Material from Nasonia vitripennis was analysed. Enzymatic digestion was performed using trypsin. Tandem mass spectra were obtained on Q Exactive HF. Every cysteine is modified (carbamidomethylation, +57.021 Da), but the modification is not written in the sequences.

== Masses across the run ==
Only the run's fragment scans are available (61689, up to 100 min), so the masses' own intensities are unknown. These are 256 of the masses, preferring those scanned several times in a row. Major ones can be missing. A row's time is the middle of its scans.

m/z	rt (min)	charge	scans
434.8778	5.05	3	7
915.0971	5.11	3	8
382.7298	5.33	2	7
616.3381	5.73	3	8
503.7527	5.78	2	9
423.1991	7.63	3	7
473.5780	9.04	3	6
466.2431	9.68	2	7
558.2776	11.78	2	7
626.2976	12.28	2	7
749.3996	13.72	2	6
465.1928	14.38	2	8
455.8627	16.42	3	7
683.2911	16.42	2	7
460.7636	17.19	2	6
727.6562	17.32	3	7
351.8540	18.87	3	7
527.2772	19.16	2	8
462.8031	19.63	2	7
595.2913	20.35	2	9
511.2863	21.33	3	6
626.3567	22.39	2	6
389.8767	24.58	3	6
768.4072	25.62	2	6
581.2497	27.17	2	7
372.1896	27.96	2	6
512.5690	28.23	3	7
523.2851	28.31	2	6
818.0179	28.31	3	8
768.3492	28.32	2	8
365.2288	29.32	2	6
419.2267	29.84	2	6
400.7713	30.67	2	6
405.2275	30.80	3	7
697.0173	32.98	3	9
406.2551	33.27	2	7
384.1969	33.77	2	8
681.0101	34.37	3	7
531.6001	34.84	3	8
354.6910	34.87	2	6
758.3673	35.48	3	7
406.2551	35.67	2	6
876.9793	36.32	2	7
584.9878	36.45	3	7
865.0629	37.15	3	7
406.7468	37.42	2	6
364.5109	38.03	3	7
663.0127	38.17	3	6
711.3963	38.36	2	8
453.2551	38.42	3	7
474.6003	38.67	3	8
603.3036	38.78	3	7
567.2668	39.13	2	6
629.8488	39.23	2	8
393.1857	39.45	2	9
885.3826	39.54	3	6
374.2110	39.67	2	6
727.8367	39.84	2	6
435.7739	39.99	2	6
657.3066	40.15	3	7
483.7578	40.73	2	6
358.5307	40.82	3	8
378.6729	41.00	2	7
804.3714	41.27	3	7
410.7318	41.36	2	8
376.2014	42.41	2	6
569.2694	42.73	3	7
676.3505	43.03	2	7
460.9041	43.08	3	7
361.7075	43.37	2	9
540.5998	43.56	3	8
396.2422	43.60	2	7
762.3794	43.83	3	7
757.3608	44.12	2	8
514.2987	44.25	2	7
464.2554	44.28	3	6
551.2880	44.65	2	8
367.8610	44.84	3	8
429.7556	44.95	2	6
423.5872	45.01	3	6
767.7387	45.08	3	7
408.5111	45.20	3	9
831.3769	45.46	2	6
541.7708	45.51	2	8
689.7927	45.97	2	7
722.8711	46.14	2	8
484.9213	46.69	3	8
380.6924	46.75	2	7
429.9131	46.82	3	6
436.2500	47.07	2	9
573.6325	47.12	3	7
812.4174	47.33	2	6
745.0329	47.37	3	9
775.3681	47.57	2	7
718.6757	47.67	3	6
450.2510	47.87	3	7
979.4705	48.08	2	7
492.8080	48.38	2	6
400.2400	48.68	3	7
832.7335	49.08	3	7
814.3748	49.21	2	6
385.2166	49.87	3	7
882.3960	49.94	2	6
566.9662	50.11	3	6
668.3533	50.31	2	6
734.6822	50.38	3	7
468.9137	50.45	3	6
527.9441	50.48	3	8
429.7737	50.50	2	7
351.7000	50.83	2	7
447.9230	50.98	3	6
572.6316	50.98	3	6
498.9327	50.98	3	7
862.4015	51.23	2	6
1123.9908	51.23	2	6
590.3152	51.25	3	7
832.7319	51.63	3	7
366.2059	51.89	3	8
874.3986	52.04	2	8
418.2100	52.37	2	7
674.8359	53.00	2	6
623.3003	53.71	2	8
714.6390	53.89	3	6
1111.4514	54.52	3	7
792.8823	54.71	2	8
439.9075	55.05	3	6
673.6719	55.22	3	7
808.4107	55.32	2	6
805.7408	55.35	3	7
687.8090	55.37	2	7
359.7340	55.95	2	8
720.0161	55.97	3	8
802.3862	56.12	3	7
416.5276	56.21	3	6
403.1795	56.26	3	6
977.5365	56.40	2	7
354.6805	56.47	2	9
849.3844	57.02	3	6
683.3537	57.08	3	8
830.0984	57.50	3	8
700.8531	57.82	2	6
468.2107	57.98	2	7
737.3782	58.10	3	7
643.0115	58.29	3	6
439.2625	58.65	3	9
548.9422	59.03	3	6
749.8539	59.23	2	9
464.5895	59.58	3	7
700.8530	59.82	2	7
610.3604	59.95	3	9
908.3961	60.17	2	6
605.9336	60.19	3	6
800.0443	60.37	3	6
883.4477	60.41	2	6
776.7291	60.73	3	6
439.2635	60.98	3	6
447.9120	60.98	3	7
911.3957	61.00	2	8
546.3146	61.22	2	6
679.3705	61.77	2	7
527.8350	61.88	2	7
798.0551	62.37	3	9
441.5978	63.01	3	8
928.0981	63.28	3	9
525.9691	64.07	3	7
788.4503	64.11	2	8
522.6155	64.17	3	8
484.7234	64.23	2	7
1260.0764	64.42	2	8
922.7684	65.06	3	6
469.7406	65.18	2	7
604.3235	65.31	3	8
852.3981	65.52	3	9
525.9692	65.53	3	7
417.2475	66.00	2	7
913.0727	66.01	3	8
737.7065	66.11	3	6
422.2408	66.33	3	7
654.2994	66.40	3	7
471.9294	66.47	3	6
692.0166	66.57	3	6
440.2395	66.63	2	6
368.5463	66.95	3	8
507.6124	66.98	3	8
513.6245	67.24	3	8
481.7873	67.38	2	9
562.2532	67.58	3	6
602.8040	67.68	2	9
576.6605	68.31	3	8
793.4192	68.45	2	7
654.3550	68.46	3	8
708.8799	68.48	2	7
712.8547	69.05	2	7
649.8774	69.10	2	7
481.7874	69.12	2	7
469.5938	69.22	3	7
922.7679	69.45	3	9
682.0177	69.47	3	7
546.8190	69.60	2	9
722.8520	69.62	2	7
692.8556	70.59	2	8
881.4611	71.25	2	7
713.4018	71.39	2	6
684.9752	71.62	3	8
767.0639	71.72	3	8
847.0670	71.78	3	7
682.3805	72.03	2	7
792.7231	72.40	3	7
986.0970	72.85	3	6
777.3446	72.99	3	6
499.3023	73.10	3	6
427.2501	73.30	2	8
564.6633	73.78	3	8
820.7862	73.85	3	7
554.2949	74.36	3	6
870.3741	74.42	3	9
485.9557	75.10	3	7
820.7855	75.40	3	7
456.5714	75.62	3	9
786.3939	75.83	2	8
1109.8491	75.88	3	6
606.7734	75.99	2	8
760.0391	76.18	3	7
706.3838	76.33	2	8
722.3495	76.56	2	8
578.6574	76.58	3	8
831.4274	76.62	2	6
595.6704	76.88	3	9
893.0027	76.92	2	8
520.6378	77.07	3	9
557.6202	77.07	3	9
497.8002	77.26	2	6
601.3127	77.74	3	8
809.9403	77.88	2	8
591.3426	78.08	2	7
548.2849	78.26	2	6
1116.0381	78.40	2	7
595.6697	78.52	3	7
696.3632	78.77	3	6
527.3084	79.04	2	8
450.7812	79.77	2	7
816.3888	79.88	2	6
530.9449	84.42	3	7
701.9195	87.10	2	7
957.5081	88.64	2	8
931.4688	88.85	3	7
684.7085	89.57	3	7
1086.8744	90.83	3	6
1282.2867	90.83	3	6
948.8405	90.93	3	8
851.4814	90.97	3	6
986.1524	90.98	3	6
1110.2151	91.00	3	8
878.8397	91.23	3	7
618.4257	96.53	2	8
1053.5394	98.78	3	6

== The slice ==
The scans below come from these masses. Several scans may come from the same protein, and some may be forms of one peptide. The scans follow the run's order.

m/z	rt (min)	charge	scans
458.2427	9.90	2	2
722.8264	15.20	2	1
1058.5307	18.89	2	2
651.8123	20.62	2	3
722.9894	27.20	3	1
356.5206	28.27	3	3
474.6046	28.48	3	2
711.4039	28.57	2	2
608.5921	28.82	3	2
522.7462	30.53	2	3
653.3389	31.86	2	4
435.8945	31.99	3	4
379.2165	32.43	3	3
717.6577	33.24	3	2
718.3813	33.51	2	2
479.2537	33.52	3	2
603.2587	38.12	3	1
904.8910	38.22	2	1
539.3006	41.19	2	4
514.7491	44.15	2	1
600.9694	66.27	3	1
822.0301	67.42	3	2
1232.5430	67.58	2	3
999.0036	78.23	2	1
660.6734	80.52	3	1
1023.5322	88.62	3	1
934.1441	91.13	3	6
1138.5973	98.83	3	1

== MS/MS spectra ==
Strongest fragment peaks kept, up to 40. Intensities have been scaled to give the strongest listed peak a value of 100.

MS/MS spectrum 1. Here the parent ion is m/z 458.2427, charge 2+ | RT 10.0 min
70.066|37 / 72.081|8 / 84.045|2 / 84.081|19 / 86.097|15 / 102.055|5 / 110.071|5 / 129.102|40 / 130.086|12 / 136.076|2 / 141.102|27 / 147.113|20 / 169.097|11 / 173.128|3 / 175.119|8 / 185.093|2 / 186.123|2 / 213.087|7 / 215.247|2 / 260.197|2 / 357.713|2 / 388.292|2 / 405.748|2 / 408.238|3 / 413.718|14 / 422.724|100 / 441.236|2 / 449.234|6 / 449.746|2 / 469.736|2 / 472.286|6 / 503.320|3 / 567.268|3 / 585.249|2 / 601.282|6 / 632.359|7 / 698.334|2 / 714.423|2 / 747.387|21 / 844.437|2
Fragment assignments:
- y1, 147.113
- y2, 260.197
- y3, 388.292
- y4, 503.320
- y5, 632.359
- y6, 747.387
- y7, 844.437
- y7(2+), 422.724
- b2, 169.097
- y1-H2O, 129.102
- y1-NH3, 130.086
- y7-H2O(2+), 413.718
- a2, 141.102
- p-H2O(2+), 449.234
- internal PD-CO, 185.093
- internal PD, 213.087
- internal PDEDK, 585.249
- internal PDEDKI, 698.334
- immonium P, 70.066
- immonium E-H2O, 84.045
- immonium K-NH3, 84.081
- immonium L/I, 86.097
- immonium E, 102.055
Peptide matches:
  APDEDKIK (99%)

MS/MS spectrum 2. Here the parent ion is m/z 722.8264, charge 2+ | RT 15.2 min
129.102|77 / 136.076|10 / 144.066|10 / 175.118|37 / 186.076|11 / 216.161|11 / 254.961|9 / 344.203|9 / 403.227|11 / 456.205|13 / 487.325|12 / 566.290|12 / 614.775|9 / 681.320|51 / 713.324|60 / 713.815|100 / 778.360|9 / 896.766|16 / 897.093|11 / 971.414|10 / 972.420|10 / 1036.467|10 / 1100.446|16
Fragment assignments:
- y1, 175.118
- y3, 403.227
- y4, 566.290
- y7, 971.414
- y8, 1100.446
- y9(2+), 614.775
- b4-NH3, 456.205
- p-H2O(2+), 713.324
- p-NH3(2+), 713.815
- immonium Y, 136.076
- y7 isotope, 972.420
Peptide matches:
  QSKEEM[Oxidation]EYVER selected as M+1 (99%)

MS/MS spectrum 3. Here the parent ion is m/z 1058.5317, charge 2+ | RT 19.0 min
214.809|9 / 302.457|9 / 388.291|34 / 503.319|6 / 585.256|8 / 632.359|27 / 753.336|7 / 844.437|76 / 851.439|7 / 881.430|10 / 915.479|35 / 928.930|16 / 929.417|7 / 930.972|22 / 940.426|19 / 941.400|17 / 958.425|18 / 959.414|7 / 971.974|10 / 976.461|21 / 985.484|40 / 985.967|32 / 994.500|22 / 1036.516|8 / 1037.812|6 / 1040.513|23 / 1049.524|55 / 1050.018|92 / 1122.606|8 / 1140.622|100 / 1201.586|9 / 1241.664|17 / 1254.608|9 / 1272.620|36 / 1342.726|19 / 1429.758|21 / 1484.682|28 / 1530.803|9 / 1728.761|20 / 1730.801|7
Compared with scan 1, this peptide measures about 1200.58 Da heavier. Recurring here: scan 1's y3, y4, y5 and y7.
Fragment assignments:
- y3, 388.291
- y4, 503.319
- y5, 632.359
- y7, 844.437
- y8, 915.479
- y10, 1140.622
- y11, 1241.664
- y12, 1342.726
- y13, 1429.758
- y14, 1530.803
- y16(2+), 851.439
- y19(2+), 994.500
- b13, 1201.586
- b14, 1272.620
- b16, 1484.682
- b18, 1728.761
- b19(2+), 928.930
- b20(2+), 985.484
- y10-H2O, 1122.606
- y19-NH3(2+), 985.967
- b11-H2O, 958.425
- b11-NH3, 959.414
- b14-H2O, 1254.608
- b20-H2O(2+), 976.461
- p-H2O(2+), 1049.524
- p-NH3(2+), 1050.018
- internal PDEDK, 585.256
Peptide matches:
  AGQGTGNTSTTPKAPDEDKIK (99%)

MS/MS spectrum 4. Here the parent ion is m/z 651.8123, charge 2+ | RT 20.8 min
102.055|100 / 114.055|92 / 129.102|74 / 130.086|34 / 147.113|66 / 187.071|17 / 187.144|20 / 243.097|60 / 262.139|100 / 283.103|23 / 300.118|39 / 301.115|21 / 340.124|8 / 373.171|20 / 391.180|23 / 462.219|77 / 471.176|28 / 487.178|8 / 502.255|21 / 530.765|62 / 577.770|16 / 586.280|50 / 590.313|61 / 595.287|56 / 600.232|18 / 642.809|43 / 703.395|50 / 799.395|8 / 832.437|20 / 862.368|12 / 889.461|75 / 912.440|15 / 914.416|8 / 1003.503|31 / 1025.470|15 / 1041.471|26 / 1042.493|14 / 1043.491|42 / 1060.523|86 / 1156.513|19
Fragment assignments:
- y1, 147.113
- y2, 262.139
- y3, 391.180
- y4, 462.219
- y5, 590.313
- y6, 703.395
- y7, 832.437
- y8, 889.461
- y9, 1003.503
- y9(2+), 502.255
- y10, 1060.523
- y10(2+), 530.765
- y11(2+), 595.287
- b1, 114.055
- b2, 243.097
- b3, 300.118
- b5, 471.176
- b9, 912.440
- b10, 1041.471
- b11, 1156.513
- y1-H2O, 129.102
- y1-NH3, 130.086
- y3-H2O, 373.171
- y10-NH3, 1043.491
- y11-H2O(2+), 586.280
- p-H2O(2+), 642.809
- internal EG, 187.071
- internal EGN-H2O, 283.103
- internal EGN, 301.115
- immonium E, 102.055
Peptide matches:
  [Acetyl]-AEGNGEIKAEDK (99%)

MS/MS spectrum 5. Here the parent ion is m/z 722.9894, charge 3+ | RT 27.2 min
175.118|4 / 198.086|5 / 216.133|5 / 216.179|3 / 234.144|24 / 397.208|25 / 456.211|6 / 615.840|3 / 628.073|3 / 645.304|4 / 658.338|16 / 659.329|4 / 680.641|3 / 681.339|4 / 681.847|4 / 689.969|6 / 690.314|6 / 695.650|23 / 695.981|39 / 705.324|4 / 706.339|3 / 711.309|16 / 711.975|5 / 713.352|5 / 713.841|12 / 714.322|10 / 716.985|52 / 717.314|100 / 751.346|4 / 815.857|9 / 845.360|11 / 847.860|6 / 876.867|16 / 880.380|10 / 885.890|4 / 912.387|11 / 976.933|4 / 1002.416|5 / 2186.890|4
Fragment assignments:
- y2, 234.144
- y3, 397.208
- y10(2+), 645.304
- y13(2+), 847.860
- y14(2+), 912.387
- b14(2+), 885.890
- y2-H2O, 216.133
- b2-H2O, 198.086
- b4-NH3, 456.211
- b14-H2O(2+), 876.867
- b16-NH3(2+), 1002.416
- p-H2O(3+), 716.985
- p-NH3(3+), 717.314
Peptide matches:
  QSKEEM[Oxidation]EYVERTEDYSK (90%)

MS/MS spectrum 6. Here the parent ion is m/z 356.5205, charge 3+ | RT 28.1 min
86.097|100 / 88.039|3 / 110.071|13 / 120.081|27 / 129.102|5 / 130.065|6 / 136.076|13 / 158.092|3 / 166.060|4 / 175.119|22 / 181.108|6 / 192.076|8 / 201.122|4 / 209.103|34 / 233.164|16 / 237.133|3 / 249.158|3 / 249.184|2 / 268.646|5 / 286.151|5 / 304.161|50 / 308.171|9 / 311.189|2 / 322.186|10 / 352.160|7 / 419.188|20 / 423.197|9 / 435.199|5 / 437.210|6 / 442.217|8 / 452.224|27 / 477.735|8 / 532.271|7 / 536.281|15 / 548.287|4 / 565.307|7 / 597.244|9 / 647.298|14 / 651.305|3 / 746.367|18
Fragment assignments:
- y1, 175.119
- y2, 304.161
- y3, 419.188
- y4, 532.271
- y5, 647.298
- y6, 746.367
- y7(2+), 442.217
- y8(2+), 477.735
- b3, 322.186
- b5, 536.281
- b5(2+), 268.646
- y1-NH3, 158.092
- y2-H2O, 286.151
- internal AH-CO, 181.108
- internal AH, 209.103
- internal HV, 237.133
- internal AHV, 308.171
- internal HVD, 352.160
- internal AHVD, 423.197
- immonium L/I, 86.097
- immonium D, 88.039
- immonium H, 110.071
Peptide matches:
  LAHVDLDER (99%)

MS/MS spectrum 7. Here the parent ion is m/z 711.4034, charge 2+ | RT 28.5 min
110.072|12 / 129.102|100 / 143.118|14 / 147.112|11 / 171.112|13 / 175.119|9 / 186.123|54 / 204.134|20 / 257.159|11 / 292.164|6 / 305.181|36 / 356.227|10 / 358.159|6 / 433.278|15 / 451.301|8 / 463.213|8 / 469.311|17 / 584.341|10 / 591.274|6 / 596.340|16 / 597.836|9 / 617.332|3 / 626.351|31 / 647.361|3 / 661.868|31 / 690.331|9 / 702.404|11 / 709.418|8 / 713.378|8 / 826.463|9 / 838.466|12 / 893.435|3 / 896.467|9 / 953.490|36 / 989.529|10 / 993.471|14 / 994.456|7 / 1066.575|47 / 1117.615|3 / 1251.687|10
Fragment assignments:
- y1, 147.112
- y2, 204.134
- y3, 305.181
- y4, 433.278
- y5, 596.340
- y6, 709.418
- y7, 838.466
- y8, 953.490
- y9, 1066.575
- y10(2+), 597.836
- y11, 1251.687
- y11(2+), 626.351
- y12(2+), 661.868
- b2, 171.112
- b4, 356.227
- b5, 469.311
- b6, 584.341
- b7, 713.378
- b8, 826.463
- b9, 989.529
- b10, 1117.615
- y1-H2O, 129.102
- y2-H2O, 186.123
- b5-H2O, 451.301
- a2, 143.118
- p-H2O(2+), 702.404
- internal AGK, 257.159
- internal YK, 292.164
- internal LDE, 358.159
Peptide matches:
  VAGKLDEIYKTGK (99%)

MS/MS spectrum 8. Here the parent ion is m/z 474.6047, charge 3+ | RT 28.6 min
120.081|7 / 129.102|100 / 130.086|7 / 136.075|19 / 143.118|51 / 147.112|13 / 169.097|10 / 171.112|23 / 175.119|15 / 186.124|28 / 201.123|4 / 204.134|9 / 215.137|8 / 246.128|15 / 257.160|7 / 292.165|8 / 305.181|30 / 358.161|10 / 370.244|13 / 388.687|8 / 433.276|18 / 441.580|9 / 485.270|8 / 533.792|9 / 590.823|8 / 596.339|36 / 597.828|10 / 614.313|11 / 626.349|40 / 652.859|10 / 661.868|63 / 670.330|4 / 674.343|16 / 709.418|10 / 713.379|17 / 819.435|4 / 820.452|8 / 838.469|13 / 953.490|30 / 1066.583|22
The same neutral mass as scan 7, in a different charge state and at about the same time. The peaks in common include scan 7's y4, y5, y6, y7, y8, y9, y11(2+) and y12(2+).
Fragment assignments:
- y1, 147.112
- y2, 204.134
- y3, 305.181
- y4, 433.276
- y5, 596.339
- y6, 709.418
- y7, 838.469
- y8, 953.490
- y9, 1066.583
- y9(2+), 533.792
- y11(2+), 626.349
- y12(2+), 661.868
- y12(3+), 441.580
- b2, 171.112
- b7, 713.379
- y1-H2O, 129.102
- y1-NH3, 130.086
- y2-H2O, 186.124
- y7-H2O, 820.452
- y12-H2O(2+), 652.859
- a2, 143.118
- internal AGK, 257.160
- internal YK, 292.165
- internal LDE, 358.161
- internal AGKL, 370.244
- immonium Y, 136.075
Peptide matches:
  VAGKLDEIYKTGK (99%)

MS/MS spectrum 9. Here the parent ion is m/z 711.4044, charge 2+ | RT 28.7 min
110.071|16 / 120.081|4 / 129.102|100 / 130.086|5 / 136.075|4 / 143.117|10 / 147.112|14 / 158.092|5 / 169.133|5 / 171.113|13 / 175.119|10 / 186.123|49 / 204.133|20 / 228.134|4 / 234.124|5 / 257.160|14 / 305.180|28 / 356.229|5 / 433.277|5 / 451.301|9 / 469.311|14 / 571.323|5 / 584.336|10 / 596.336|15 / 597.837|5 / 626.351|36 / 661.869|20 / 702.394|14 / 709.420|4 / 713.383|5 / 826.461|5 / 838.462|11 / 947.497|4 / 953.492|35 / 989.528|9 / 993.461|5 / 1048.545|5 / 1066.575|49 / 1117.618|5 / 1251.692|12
The same neutral mass as scan 8, at another charge and at about the same time. Shared peaks include that scan's y4, y5, y6, y7, y8, y9, y11(2+) and y12(2+).
Fragment assignments:
- y1, 147.112
- y2, 204.133
- y3, 305.180
- y4, 433.277
- y5, 596.336
- y6, 709.420
- y7, 838.462
- y8, 953.492
- y9, 1066.575
- y10(2+), 597.837
- y11, 1251.692
- y11(2+), 626.351
- y12(2+), 661.869
- b2, 171.113
- b3, 228.134
- b4, 356.229
- b5, 469.311
- b6, 584.336
- b7, 713.383
- b8, 826.461
- b9, 989.528
- b10, 1117.618
- y1-H2O, 129.102
- y1-NH3, 130.086
- y2-H2O, 186.123
- b5-H2O, 451.301
- a2, 143.117
- p-H2O(2+), 702.394
- internal AGK, 257.160
- immonium Y, 136.075
Peptide matches:
  VAGKLDEIYKTGK (99%)

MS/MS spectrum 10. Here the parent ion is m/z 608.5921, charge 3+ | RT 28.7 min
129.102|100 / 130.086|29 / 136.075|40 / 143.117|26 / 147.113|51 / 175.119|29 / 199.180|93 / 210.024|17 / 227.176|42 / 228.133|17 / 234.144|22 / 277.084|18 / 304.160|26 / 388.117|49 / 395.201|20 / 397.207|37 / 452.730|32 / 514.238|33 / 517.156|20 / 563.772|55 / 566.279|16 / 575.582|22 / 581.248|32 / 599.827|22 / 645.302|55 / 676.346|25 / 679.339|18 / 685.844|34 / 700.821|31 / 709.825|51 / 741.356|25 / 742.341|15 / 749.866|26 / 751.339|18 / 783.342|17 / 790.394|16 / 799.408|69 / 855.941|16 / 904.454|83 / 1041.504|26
Relative to scan 5, this peptide measures about 343.19 Da lighter. Recurring here: that scan's y2, y3 and y10(2+).
Fragment assignments:
- y1, 147.113
- y2, 234.144
- y3, 397.207
- y8(2+), 514.238
- y9(2+), 563.772
- y10(2+), 645.302
- y11(2+), 709.825
- y12(2+), 783.342
- y1-H2O, 129.102
- y1-NH3, 130.086
- y11-H2O(2+), 700.821
- y12-CH4SO(2+), 751.339
- b3-H2O, 388.117
- b4-H2O, 517.156
- immonium Y, 136.075
Peptide matches:
  EEM[Oxidation]EYVERTEDYSK (99%)

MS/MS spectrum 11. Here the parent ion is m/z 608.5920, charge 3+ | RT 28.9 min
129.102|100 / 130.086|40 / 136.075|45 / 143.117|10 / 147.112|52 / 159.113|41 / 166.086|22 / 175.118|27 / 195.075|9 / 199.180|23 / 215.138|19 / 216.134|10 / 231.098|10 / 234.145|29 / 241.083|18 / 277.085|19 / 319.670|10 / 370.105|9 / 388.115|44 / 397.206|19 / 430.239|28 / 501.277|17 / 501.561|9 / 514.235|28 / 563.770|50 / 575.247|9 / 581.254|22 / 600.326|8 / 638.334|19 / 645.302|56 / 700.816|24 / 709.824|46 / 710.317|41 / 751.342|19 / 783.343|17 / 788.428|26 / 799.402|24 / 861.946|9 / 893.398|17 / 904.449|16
The same precursor as scan 10 and at about the same time. Recurring here: that scan's y1, y2, y3, y8(2+), y9(2+), y10(2+), y11(2+) and y12(2+).
Fragment assignments:
- y1, 147.112
- y2, 234.145
- y3, 397.206
- y8(2+), 514.235
- y9(2+), 563.770
- y10(2+), 645.302
- y11(2+), 709.824
- y12(2+), 783.343
- y1-H2O, 129.102
- y1-NH3, 130.086
- y2-H2O, 216.134
- y11-H2O(2+), 700.816
- y12-CH4SO(2+), 751.342
- b2-H2O, 241.083
- b3-H2O, 388.115
- a2, 231.098
- internal EM[Oxidation], 277.085
- immonium Y, 136.075
Peptide matches:
  EEM[Oxidation]EYVERTEDYSK (99%)

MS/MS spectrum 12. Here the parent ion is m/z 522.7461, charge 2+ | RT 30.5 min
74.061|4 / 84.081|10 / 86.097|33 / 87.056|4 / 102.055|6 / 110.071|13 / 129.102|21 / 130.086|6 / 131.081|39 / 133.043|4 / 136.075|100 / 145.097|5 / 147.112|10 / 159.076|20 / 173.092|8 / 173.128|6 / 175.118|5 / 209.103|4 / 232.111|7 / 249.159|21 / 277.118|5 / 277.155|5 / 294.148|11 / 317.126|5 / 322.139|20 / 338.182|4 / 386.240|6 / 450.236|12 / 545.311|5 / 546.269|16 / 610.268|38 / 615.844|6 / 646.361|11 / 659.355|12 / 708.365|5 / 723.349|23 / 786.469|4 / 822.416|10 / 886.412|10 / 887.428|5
Fragment assignments:
- y1, 147.112
- y2, 294.148
- y4, 450.236
- y5, 610.268
- y6, 723.349
- y7, 886.412
- b2, 159.076
- b3, 322.139
- y1-H2O, 129.102
- y1-NH3, 130.086
- y2-NH3, 277.118
- y4-CH4SO, 386.240
- y5-CH4SO, 546.269
- y6-CH4SO, 659.355
- y7-CH4SO, 822.416
- a2, 131.081
- internal YL-CO, 249.159
- internal YL, 277.155
- internal CGV, 317.126
- immonium K-NH3, 84.081
- immonium L/I, 86.097
- immonium C(cam), 133.043
- immonium Y, 136.075
Peptide matches:
  SAYLCGVM[Oxidation]K (99%)

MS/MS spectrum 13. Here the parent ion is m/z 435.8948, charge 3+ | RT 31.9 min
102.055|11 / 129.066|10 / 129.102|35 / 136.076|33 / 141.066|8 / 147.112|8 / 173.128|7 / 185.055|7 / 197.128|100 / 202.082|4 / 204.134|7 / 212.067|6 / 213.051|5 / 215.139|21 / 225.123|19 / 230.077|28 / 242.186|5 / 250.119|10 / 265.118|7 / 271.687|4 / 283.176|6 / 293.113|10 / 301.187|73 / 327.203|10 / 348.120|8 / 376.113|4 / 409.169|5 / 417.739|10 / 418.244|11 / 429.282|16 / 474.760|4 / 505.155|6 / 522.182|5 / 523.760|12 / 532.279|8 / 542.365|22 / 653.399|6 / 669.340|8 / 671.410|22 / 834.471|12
Fragment assignments:
- y1, 147.112
- y2, 204.134
- y3, 301.187
- y4, 429.282
- y5, 542.365
- y5(2+), 271.687
- y6, 671.410
- y7, 834.471
- y7(2+), 417.739
- y8(2+), 474.760
- y9(2+), 532.279
- y1-H2O, 129.102
- y3-H2O, 283.176
- y6-H2O, 653.399
- y6-H2O(2+), 327.203
- y9-NH3(2+), 523.760
- b2-H2O, 225.123
- a1, 102.055
- a2, 215.139
- internal DN-CO, 202.082
- internal DN, 230.077
- internal IK, 242.186
- internal YE-CO, 265.118
- internal YE, 293.113
- internal DNYE, 522.182
- immonium Y, 136.076
- y7(2+) isotope, 418.244
Peptide matches:
  ELDNYEIKPGK (99%)

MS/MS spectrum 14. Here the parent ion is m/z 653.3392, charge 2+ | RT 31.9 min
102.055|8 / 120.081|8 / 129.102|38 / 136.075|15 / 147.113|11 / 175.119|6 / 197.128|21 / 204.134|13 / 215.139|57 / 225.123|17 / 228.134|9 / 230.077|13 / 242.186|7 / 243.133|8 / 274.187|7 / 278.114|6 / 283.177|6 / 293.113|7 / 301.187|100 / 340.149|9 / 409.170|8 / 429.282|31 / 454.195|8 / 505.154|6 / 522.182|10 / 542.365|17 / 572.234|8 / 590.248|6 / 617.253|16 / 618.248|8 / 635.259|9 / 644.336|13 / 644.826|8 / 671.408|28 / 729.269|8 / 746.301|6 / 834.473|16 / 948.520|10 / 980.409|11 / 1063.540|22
Same neutral mass as scan 13, in a different charge state and at about the same time. Recurring here: that scan's y1, y2, y3, y4, y5, y6 and y7.
Fragment assignments:
- y1, 147.113
- y2, 204.134
- y3, 301.187
- y4, 429.282
- y5, 542.365
- y6, 671.408
- y7, 834.473
- y8, 948.520
- y9, 1063.540
- b2, 243.133
- y1-H2O, 129.102
- y3-H2O, 283.177
- b2-H2O, 225.123
- b3-H2O, 340.149
- b4-H2O, 454.195
- b5-H2O, 617.253
- b6-H2O, 746.301
- a1, 102.055
- a2, 215.139
- p-H2O(2+), 644.336
- p-NH3(2+), 644.826
- internal DN, 230.077
- internal IK, 242.186
- internal NY, 278.114
- internal YE, 293.113
- internal DNYE, 522.182
- immonium Y, 136.075
Peptide matches:
  ELDNYEIKPGK (99%)

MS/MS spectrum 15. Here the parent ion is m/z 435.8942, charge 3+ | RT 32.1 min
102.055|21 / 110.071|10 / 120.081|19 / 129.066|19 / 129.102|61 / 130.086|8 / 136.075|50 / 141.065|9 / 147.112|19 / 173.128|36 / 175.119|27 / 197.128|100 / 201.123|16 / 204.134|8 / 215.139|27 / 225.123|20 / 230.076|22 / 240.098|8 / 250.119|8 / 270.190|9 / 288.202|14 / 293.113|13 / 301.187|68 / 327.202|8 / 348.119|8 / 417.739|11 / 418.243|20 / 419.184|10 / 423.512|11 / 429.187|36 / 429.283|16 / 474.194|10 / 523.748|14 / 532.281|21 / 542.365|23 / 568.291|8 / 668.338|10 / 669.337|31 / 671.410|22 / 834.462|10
Same precursor as scan 13 and at about the same time. Shared peaks include that scan's y1, y2, y3, y4, y5, y6, y7 and y7(2+).
Fragment assignments:
- y1, 147.112
- y2, 204.134
- y3, 301.187
- y4, 429.283
- y5, 542.365
- y6, 671.410
- y7, 834.462
- y7(2+), 417.739
- y1-H2O, 129.102
- y1-NH3, 130.086
- y6-H2O(2+), 327.202
- b2-H2O, 225.123
- a1, 102.055
- a2, 215.139
- immonium Y, 136.075
Peptide matches:
  ELDNYEIKPGK (99%)

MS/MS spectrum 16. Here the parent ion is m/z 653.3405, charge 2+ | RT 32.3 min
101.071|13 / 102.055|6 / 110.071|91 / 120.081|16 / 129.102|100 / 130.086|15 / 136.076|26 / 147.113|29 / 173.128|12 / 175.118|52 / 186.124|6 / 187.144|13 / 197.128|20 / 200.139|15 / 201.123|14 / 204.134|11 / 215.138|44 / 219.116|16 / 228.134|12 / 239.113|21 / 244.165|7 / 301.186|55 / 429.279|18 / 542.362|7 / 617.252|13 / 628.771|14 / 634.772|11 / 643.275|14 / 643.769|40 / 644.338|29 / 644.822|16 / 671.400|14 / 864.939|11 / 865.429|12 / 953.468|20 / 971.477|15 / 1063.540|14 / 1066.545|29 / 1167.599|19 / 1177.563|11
The same precursor as scan 14 and at about the same time. Shared peaks include scan 14's y1, y2, y3, y4, y5, y6 and y9.
Fragment assignments:
- y1, 147.113
- y2, 204.134
- y3, 301.186
- y4, 429.279
- y5, 542.362
- y6, 671.400
- y9, 1063.540
- y1-H2O, 129.102
- y1-NH3, 130.086
- y2-H2O, 186.124
- b5-H2O, 617.252
- a1, 102.055
- a2, 215.138
- p-H2O(2+), 644.338
- p-NH3(2+), 644.822
- immonium Y, 136.076
Peptide matches:
  ELDNYEIKPGK (99%)

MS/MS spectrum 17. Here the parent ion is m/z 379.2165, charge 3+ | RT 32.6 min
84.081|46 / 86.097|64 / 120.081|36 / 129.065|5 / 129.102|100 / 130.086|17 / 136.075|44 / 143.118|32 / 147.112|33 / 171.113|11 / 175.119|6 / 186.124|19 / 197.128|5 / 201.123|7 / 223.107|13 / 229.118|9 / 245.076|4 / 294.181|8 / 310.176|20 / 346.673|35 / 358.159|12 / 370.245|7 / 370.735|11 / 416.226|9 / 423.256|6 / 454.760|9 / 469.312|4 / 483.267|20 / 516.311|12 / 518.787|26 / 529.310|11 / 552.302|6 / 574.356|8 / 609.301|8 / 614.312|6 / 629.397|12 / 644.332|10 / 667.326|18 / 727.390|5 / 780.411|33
Relative to scan 7, the neutral mass is about 286.16 Da lighter. Shared peaks include that scan's b2, b5 and y1. Shifted by that mass: scan 7's y5 to 310.176 (y2 here), y6 to 423.256 (y3 here), y7 to 552.302 (y4 here), y8 to 667.326 (y5 here), y9 to 780.411 (y6 here).
Fragment assignments:
- y1, 147.112
- y2, 310.176
- y3, 423.256
- y4, 552.302
- y5, 667.326
- y6, 780.411
- y7(2+), 454.760
- y8(2+), 483.267
- y9(2+), 518.787
- b2, 171.113
- b5, 469.312
- y1-H2O, 129.102
- y1-NH3, 130.086
- a2, 143.118
- internal AG, 129.065
- internal GK, 186.124
- internal LD-CO, 201.123
- internal LD, 229.118
- internal DE, 245.076
- internal LDE, 358.159
- internal AGKL, 370.245
- immonium K-NH3, 84.081
- immonium L/I, 86.097
- immonium Y, 136.075
Peptide matches:
  VAGKLDEIYK (99%)

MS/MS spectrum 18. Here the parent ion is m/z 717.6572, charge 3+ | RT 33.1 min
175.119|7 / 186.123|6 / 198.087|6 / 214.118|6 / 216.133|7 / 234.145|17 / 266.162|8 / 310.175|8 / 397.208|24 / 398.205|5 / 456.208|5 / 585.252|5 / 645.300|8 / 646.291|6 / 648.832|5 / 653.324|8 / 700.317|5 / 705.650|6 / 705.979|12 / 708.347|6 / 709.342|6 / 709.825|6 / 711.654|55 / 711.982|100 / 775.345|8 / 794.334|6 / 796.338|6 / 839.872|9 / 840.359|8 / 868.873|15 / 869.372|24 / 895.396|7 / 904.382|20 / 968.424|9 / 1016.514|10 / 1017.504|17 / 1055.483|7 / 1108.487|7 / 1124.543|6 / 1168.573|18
Against scan 5, this peptide measures about 16.00 Da lighter. Shared peaks include that scan's y2, y3 and y10(2+). Shifted by that mass, divided by the ion's charge: scan 5's y13(2+) to 839.872, y14(2+) to 904.382.
Fragment assignments:
- y2, 234.145
- y3, 397.208
- y10(2+), 645.300
- y11(2+), 709.825
- y12(2+), 775.345
- y13(2+), 839.872
- y14(2+), 904.382
- y15(2+), 968.424
- y2-H2O, 216.133
- y14-H2O(2+), 895.396
- b2-H2O, 198.087
- b4-NH3, 456.208
- b5-NH3, 585.252
- b14-H2O(2+), 868.873
- b14-NH3(2+), 869.372
- p-H2O(3+), 711.654
- p-NH3(3+), 711.982
Peptide matches:
  QSKEEMEYVERTEDYSK (99%)

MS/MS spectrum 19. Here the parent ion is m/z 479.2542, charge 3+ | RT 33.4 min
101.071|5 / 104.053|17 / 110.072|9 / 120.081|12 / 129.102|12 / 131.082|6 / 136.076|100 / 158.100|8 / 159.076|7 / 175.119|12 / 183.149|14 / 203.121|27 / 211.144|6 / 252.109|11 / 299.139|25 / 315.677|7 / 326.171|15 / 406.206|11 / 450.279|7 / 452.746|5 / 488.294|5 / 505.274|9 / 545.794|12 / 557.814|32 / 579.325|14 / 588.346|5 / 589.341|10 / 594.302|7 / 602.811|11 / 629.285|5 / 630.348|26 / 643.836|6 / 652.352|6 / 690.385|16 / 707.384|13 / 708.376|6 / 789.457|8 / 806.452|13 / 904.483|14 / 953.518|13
Fragment assignments:
- y4, 488.294
- y5, 589.341
- y6, 690.385
- y7, 789.457
- y8, 904.483
- y8(2+), 452.746
- y10(2+), 557.814
- b2, 159.076
- y1-H2O, 129.102
- a2, 131.082
- internal PL-CO, 183.149
- internal PL, 211.144
- internal PLD, 326.171
- immonium Q, 101.071
- immonium Y, 136.076
Peptide matches:
  TGYPLDVTTGQRK (99%)

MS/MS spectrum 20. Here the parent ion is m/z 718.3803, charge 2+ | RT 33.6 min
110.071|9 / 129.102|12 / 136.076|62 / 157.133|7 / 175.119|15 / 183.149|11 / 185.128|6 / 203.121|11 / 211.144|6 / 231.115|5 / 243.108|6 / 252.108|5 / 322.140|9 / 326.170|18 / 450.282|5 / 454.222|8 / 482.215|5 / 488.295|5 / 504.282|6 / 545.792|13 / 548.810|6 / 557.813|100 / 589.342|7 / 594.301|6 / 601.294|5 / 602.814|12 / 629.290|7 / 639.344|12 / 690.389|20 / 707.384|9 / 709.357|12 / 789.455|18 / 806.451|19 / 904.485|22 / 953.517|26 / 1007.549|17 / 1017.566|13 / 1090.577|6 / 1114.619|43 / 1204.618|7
The same neutral mass as scan 19, in a different charge state and at about the same time. The peaks in common include that scan's y4, y5, y6, y7, y8 and y10(2+).
Fragment assignments:
- y4, 488.295
- y5, 589.342
- y6, 690.389
- y7, 789.455
- y8, 904.485
- y9, 1017.566
- y10, 1114.619
- y10(2+), 557.813
- y11(2+), 639.344
- b3, 322.140
- y1-H2O, 129.102
- y10-H2O(2+), 548.810
- b6-H2O, 629.290
- internal PL-CO, 183.149
- internal PL, 211.144
- internal PLD, 326.170
- immonium Y, 136.076
Peptide matches:
  TGYPLDVTTGQRK (99%)

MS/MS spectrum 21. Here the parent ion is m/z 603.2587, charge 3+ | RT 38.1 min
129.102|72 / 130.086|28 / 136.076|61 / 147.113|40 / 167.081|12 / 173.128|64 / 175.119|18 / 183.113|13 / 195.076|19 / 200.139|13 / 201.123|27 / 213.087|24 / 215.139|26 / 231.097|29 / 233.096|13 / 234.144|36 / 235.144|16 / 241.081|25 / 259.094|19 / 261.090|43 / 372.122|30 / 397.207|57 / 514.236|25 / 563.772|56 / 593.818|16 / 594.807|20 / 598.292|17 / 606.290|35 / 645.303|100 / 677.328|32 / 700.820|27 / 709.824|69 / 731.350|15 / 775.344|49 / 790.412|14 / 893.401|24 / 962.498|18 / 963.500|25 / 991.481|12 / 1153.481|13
Compared with scan 11, this peptide measures about 16.00 Da lighter. The peaks in common include scan 11's y1, y2, y3, y8(2+), y9(2+), y10(2+) and y11(2+). Moved by the same mass, divided by the ion's charge: that scan's y12(2+) to 775.344.
Fragment assignments:
- y1, 147.113
- y2, 234.144
- y3, 397.207
- y8(2+), 514.236
- y9(2+), 563.772
- y10(2+), 645.303
- y11(2+), 709.824
- y12(2+), 775.344
- b2, 259.094
- y1-H2O, 129.102
- y1-NH3, 130.086
- y11-H2O(2+), 700.820
- b2-H2O, 241.081
- b3-H2O, 372.122
- a2, 231.097
- internal EM-CO, 233.096
- internal EM, 261.090
- immonium Y, 136.076
Peptide matches:
  EEMEYVERTEDYSK (99%)

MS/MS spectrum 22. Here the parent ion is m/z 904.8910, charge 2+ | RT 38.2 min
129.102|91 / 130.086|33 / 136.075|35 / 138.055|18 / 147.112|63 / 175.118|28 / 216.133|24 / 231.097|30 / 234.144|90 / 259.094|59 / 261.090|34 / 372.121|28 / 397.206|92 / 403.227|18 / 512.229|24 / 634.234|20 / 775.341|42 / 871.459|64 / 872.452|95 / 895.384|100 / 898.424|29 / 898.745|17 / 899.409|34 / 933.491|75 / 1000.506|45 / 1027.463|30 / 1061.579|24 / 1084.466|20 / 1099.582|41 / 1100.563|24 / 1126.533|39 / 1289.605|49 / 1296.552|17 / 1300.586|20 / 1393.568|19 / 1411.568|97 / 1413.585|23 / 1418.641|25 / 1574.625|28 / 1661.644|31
Fragment assignments:
- y1, 147.112
- y2, 234.144
- y3, 397.206
- y4, 512.229
- y7, 898.424
- y8, 1027.463
- y9, 1126.533
- y10, 1289.605
- y11, 1418.641
- y12(2+), 775.341
- b2, 259.094
- b10, 1296.552
- b11, 1411.568
- b12, 1574.625
- b13, 1661.644
- y1-H2O, 129.102
- y1-NH3, 130.086
- y2-H2O, 216.133
- b3-H2O, 372.121
- b11-H2O, 1393.568
- a2, 231.097
- p-H2O(2+), 895.384
- internal EM, 261.090
- immonium Y, 136.075
Peptide matches:
  EEMEYVERTEDYSK selected as M+1 (99%)

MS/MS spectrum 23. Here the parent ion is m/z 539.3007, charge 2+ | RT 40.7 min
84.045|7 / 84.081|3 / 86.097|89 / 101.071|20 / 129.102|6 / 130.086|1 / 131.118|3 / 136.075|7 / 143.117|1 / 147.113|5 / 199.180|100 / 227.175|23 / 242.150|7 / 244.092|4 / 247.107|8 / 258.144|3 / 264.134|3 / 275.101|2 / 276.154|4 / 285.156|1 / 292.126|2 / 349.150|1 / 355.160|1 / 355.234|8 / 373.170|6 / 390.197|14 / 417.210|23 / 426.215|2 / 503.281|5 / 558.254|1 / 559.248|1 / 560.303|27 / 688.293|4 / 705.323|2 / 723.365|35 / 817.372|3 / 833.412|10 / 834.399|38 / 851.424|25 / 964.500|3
Fragment assignments:
- y1, 147.113
- y2, 276.154
- y3, 390.197
- y4, 503.281
- y5, 560.303
- y6, 723.365
- y7, 851.424
- y7(2+), 426.215
- y8, 964.500
- b2, 227.175
- b3, 355.234
- y1-H2O, 129.102
- y1-NH3, 130.086
- y2-H2O, 258.144
- y3-NH3, 373.170
- y7-H2O, 833.412
- y7-NH3, 834.399
- y7-H2O(2+), 417.210
- a2, 199.180
- internal IQ, 242.150
- internal NE, 244.092
- internal QY-CO, 264.134
- internal GLN, 285.156
- internal QY, 292.126
- internal QYG, 349.150
- immonium E-H2O, 84.045
- immonium K-NH3, 84.081
- immonium L/I, 86.097
- immonium Q, 101.071
- immonium Y, 136.075
Peptide matches:
  LIQYGLNEK (99%)

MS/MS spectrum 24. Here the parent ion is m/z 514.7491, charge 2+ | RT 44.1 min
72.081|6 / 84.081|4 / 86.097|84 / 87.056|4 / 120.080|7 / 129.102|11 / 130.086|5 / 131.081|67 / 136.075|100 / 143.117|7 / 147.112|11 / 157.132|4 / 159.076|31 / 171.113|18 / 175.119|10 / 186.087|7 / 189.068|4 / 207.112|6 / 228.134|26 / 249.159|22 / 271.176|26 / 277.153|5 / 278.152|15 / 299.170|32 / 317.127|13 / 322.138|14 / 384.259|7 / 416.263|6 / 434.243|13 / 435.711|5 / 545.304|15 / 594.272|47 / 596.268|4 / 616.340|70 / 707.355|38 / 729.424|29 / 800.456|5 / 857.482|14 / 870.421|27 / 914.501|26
Against scan 12, the neutral mass is about 15.99 Da lighter. Recurring here: that scan's b2, b3 and y1. Shifted by that mass: scan 12's y2 to 278.152, y4 to 434.243, y5 to 594.272, y6 to 707.355, y7 to 870.421.
Fragment assignments:
- y1, 147.112
- y2, 278.152
- y4, 434.243
- y5, 594.272
- y6, 707.355
- y7, 870.421
- y7(2+), 435.711
- b2, 159.076
- b3, 322.138
- y1-H2O, 129.102
- y1-NH3, 130.086
- a2, 131.081
- internal YL-CO, 249.159
- internal YL, 277.153
- internal CGV, 317.127
- immonium V, 72.081
- immonium K-NH3, 84.081
- immonium L/I, 86.097
- immonium Y, 136.075
Peptide matches:
  SAYLCGVMK (99%)
Probably mixed in: LGGAIAEQLR [z=2] - b2 171.113, y1 175.119, b3 228.134, b4 299.170, y3 416.263, y4 545.304, y5 616.340, y6 729.424, y7 800.456, y8 857.482, y9 914.501

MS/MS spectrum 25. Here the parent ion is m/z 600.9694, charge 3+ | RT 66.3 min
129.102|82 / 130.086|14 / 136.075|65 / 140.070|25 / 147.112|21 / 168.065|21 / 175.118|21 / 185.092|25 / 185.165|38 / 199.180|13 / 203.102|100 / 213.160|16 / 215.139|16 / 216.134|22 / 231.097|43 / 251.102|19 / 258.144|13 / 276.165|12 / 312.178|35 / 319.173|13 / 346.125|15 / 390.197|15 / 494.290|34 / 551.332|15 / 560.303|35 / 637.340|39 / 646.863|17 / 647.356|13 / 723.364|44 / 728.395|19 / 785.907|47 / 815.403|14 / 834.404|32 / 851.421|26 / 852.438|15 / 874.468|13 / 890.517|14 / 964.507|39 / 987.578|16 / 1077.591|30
Against scan 23, this peptide measures about 723.30 Da heavier. Recurring here: scan 23's y1, y3, y5, y6, y7 and y8.
Fragment assignments:
- y1, 147.112
- y3, 390.197
- y5, 560.303
- y6, 723.364
- y7, 851.421
- y8, 964.507
- y9, 1077.591
- y11(2+), 646.863
- y12(2+), 728.395
- y13(2+), 785.907
- b2, 231.097
- b3, 346.125
- y1-H2O, 129.102
- y1-NH3, 130.086
- y2-H2O, 258.144
- y7-NH3, 834.404
- a2, 203.102
- internal SK, 216.134
- internal YS, 251.102
- immonium Y, 136.075
Peptide matches:
  TEDYSKLIQYGLNEK (99%)

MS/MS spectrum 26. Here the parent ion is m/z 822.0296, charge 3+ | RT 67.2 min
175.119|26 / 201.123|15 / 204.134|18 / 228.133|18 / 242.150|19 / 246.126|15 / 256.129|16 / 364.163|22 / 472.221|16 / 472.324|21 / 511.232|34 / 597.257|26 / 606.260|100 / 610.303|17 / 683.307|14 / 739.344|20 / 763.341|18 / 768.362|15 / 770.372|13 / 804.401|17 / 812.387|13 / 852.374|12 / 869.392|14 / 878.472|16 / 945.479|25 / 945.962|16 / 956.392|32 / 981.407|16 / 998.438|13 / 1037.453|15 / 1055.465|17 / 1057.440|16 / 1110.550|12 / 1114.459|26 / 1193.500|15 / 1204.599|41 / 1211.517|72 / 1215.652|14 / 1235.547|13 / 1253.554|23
Fragment assignments:
- y2, 204.134
- y3, 364.163
- y4, 511.232
- y5, 610.303
- y6, 739.344
- y8, 956.392
- y9, 1057.440
- y10, 1114.459
- y11, 1211.517
- y11(2+), 606.260
- b5, 472.221
- b7, 683.307
- b8, 869.392
- b9, 998.438
- b10, 1055.465
- b12, 1253.554
- y11-H2O, 1193.500
- y11-H2O(2+), 597.257
- b8-NH3, 852.374
- b9-NH3, 981.407
- b10-H2O, 1037.453
- b12-H2O, 1235.547
- internal GPT, 256.129
Peptide matches:
  YGGPPPNWEGPTPGTGCEVFCGK (99%)

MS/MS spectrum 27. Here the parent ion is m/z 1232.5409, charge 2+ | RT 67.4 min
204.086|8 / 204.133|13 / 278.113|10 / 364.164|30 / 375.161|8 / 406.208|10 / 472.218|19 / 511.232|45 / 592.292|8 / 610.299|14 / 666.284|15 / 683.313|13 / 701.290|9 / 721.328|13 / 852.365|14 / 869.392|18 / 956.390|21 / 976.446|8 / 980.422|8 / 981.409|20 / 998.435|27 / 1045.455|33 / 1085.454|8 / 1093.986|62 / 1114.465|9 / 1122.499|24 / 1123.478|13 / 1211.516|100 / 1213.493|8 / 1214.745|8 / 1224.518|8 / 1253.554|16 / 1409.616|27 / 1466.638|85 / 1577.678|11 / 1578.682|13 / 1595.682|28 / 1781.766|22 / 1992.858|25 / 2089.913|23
Same neutral mass as scan 26, at another charge and at about the same time. Recurring here: that scan's b12, y2, y3, y4, y5, y8, y10 and y11.
Fragment assignments:
- y2, 204.133
- y3, 364.164
- y4, 511.232
- y5, 610.299
- y8, 956.390
- y10, 1114.465
- y11, 1211.516
- y13, 1409.616
- y14, 1466.638
- y15, 1595.682
- y16, 1781.766
- y18, 1992.858
- y19, 2089.913
- y19(2+), 1045.455
- y20(2+), 1093.986
- y21(2+), 1122.499
- b3, 278.113
- b4, 375.161
- b5, 472.218
- b7, 683.313
- b8, 869.392
- b9, 998.435
- b12, 1253.554
- y6-H2O, 721.328
- y15-H2O, 1577.678
- b7-NH3, 666.284
- b8-NH3, 852.365
- b9-H2O, 980.422
- b9-NH3, 981.409
- internal PPPN, 406.208
- y15-H2O isotope, 1578.682
Peptide matches:
  YGGPPPNWEGPTPGTGCEVFCGK (98%)

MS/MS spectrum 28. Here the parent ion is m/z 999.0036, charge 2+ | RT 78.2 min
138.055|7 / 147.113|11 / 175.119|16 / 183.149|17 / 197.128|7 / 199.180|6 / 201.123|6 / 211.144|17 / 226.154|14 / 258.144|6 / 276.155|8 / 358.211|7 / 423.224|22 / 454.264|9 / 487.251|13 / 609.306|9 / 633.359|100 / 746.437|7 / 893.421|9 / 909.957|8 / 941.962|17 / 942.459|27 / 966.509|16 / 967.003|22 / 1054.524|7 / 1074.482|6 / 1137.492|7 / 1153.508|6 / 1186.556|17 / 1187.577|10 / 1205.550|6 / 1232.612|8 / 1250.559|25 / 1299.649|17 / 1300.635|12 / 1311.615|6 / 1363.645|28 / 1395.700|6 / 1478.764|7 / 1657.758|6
Fragment assignments:
- y1, 147.113
- y2, 276.155
- y3, 423.224
- y5, 633.359
- y6, 746.437
- y11, 1395.700
- y13, 1657.758
- y15(2+), 941.962
- b2, 211.144
- b4, 454.264
- b10, 1250.559
- b11, 1363.645
- y2-H2O, 258.144
- y15-CH4SO(2+), 909.957
- b10-CH4SO, 1186.556
- b11-CH4SO, 1299.649
- a2, 183.149
- p-CH4SO(2+), 966.509
- internal PK, 226.154
- internal PLF, 358.211
- internal PLFE, 487.251
- y15(2+) isotope, 942.459
- p-CH4SO(2+) isotope, 967.003
Peptide matches:
  IPKDM[Oxidation]YEDELIPLFEK selected as M+1 (99%)

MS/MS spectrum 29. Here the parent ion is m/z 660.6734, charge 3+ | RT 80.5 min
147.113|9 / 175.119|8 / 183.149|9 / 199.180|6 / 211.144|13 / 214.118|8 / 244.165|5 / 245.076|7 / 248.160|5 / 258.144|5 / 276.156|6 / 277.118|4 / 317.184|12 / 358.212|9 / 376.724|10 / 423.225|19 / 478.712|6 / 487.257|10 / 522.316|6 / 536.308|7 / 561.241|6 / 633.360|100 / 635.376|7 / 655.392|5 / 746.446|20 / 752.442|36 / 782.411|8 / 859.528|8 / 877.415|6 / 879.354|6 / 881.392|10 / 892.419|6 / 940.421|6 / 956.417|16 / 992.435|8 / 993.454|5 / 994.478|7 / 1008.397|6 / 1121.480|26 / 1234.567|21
Fragment assignments:
- y1, 147.113
- y2, 276.156
- y3, 423.225
- y4, 536.308
- y5, 633.360
- y5(2+), 317.184
- y6, 746.446
- y7, 859.528
- b2, 211.144
- b7, 877.415
- b8, 992.435
- b9, 1121.480
- b9(2+), 561.241
- b10, 1234.567
- y2-H2O, 258.144
- a2, 183.149
- internal ED, 245.076
- internal FE, 277.118
- internal PLF, 358.212
- internal PLFE, 487.257
Peptide matches:
  IPKDMYEDELIPLFEK (99%)

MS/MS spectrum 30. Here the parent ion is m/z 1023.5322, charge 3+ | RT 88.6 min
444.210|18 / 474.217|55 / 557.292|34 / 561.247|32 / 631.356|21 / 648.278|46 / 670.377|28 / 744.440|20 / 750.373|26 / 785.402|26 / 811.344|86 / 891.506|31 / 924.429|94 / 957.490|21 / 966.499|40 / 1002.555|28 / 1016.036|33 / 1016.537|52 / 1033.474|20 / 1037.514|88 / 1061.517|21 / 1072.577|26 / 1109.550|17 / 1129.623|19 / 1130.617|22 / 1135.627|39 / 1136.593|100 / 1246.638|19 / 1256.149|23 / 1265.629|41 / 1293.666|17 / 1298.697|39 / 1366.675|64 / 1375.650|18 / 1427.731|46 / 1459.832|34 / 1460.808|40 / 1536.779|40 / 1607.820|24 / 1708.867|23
Fragment assignments:
- y4, 474.217
- y5, 561.247
- y6, 648.278
- y7, 811.344
- y8, 924.429
- y9, 1037.514
- y10, 1136.593
- y11, 1265.629
- y12, 1366.675
- y14, 1536.779
- y15, 1607.820
- y16, 1708.867
- y23(2+), 1256.149
- b4, 444.210
- b5, 557.292
- b6, 670.377
- b7, 785.402
- b9, 1061.517
- b11, 1246.638
- b18(2+), 966.499
- b19(2+), 1016.036
- b20(2+), 1072.577
- b18-H2O(2+), 957.490
- b19(2+) isotope, 1016.537
Peptide matches:
  GKEEILDEFGKLTAGLTEVIIYSSPDDK selected as M+1 (99%)

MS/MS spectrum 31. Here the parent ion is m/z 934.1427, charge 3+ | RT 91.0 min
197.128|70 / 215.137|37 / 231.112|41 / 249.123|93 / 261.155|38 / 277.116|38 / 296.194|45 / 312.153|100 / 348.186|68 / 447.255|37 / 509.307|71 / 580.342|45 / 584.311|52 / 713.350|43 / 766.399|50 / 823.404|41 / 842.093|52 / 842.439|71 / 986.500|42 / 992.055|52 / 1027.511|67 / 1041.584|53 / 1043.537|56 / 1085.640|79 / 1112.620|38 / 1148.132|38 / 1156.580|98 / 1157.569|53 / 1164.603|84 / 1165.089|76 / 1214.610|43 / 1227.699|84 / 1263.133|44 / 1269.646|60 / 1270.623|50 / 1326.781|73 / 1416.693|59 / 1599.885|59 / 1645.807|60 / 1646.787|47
Fragment assignments:
- y2, 261.155
- y3, 348.186
- y4, 447.255
- y5, 584.311
- y6, 713.350
- y9, 1027.511
- y11, 1269.646
- y12, 1416.693
- y14, 1645.807
- y14(2+), 823.404
- y17(2+), 986.500
- y21(2+), 1164.603
- b2, 277.116
- b23(2+), 1270.623
- a2, 249.123
- internal PV, 197.128
- internal LT, 215.137
- internal PVD, 312.153
Peptide matches:
  EFPVDGALNVLTQFLESNLEHVSNK (99%)

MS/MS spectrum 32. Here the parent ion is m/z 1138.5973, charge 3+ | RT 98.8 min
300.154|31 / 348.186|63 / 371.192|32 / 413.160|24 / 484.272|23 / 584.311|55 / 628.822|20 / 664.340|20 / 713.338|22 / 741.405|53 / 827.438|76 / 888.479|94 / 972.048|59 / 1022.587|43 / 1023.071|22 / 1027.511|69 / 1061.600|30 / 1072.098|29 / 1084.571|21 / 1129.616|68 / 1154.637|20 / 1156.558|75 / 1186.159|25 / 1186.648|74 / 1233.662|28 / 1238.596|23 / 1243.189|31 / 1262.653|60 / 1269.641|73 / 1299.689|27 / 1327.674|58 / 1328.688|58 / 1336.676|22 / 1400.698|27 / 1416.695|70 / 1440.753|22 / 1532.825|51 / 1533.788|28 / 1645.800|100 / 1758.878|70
Fragment assignments:
- y3, 348.186
- y5, 584.311
- y6, 713.338
- y9, 1027.511
- y10, 1156.558
- y11, 1269.641
- y12, 1416.695
- y14, 1645.800
- y15, 1758.878
- y23(2+), 1262.653
- y25(2+), 1400.698
- b3, 300.154
- b4, 371.192
- b5, 484.272
- b7, 741.405
- b8, 888.479
- b12(2+), 628.822
- b13, 1327.674
- b13(2+), 664.340
- b14, 1440.753
- b16(2+), 827.438
- b28(2+), 1532.825
- a13, 1299.689
- b13 isotope, 1328.688
Peptide matches:
  ALDALKEFPVDGALNVLTQFLESNLEHVSNK selected as M+2 (99%)

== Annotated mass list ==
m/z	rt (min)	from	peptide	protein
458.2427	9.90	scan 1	APDEDKIK	RRM domain-containing protein (A0A7M7QTA2)
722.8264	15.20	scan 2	QSKEEM[Oxidation]EYVER selected as M+1	RRM domain-containing protein (A0A7M7QTA2)
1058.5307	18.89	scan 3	AGQGTGNTSTTPKAPDEDKIK	RRM domain-containing protein (A0A7M7QTA2)
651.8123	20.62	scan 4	[Acetyl]-AEGNGEIKAEDK	RRM domain-containing protein (A0A7M7QTA2)
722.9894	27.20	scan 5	QSKEEM[Oxidation]EYVERTEDYSK	RRM domain-containing protein (A0A7M7QTA2)
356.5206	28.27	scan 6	LAHVDLDER	RRM domain-containing protein (A0A7M7QTA2)
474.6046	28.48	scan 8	VAGKLDEIYKTGK	RRM domain-containing protein (A0A7M7QTA2)
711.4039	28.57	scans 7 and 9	VAGKLDEIYKTGK	RRM domain-containing protein (A0A7M7QTA2)
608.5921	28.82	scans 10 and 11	EEM[Oxidation]EYVERTEDYSK	RRM domain-containing protein (A0A7M7QTA2)
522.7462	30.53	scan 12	SAYLCGVM[Oxidation]K	RRM domain-containing protein (A0A7M7QTA2)
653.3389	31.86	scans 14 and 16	ELDNYEIKPGK	a variant or close relative of RRM domain-containing protein (A0A7M7QTA2)
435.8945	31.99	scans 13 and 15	ELDNYEIKPGK	a variant or close relative of RRM domain-containing protein (A0A7M7QTA2)
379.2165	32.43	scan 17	VAGKLDEIYK	RRM domain-containing protein (A0A7M7QTA2)
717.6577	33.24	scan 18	QSKEEMEYVERTEDYSK	RRM domain-containing protein (A0A7M7QTA2)
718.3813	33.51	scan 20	TGYPLDVTTGQRK	RRM domain-containing protein (A0A7M7QTA2)
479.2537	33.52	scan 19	TGYPLDVTTGQRK	RRM domain-containing protein (A0A7M7QTA2)
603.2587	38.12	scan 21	EEMEYVERTEDYSK	RRM domain-containing protein (A0A7M7QTA2)
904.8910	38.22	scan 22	EEMEYVERTEDYSK selected as M+1	RRM domain-containing protein (A0A7M7QTA2)
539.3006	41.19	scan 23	LIQYGLNEK	RRM domain-containing protein (A0A7M7QTA2)
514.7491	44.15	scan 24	SAYLCGVMK	RRM domain-containing protein (A0A7M7QTA2)
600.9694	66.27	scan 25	TEDYSKLIQYGLNEK	RRM domain-containing protein (A0A7M7QTA2)
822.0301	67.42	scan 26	YGGPPPNWEGPTPGTGCEVFCGK	RRM domain-containing protein (A0A7M7QTA2)
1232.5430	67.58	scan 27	YGGPPPNWEGPTPGTGCEVFCGK	RRM domain-containing protein (A0A7M7QTA2)
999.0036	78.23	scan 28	IPKDM[Oxidation]YEDELIPLFEK selected as M+1	RRM domain-containing protein (A0A7M7QTA2)
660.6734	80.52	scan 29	IPKDMYEDELIPLFEK	RRM domain-containing protein (A0A7M7QTA2)
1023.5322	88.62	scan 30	GKEEILDEFGKLTAGLTEVIIYSSPDDK selected as M+1	a variant or close relative of RRM domain-containing protein (A0A7M7QTA2)
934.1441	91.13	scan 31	EFPVDGALNVLTQFLESNLEHVSNK	RRM domain-containing protein (A0A7M7QTA2)
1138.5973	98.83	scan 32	ALDALKEFPVDGALNVLTQFLESNLEHVSNK selected as M+2	RRM domain-containing protein (A0A7M7QTA2)

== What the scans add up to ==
- Scans 1, 2, 3, 4, 5, 6, 7, 8, 9, 10, 11, 12, 13, 14, 15, 16, 17, 18, 19, 20, 21, 22, 23, 24, 25, 26, 27, 28, 29, 30, 31 and 32: 19 peptides of RRM domain-containing protein (A0A7M7QTA2) or of its close relatives.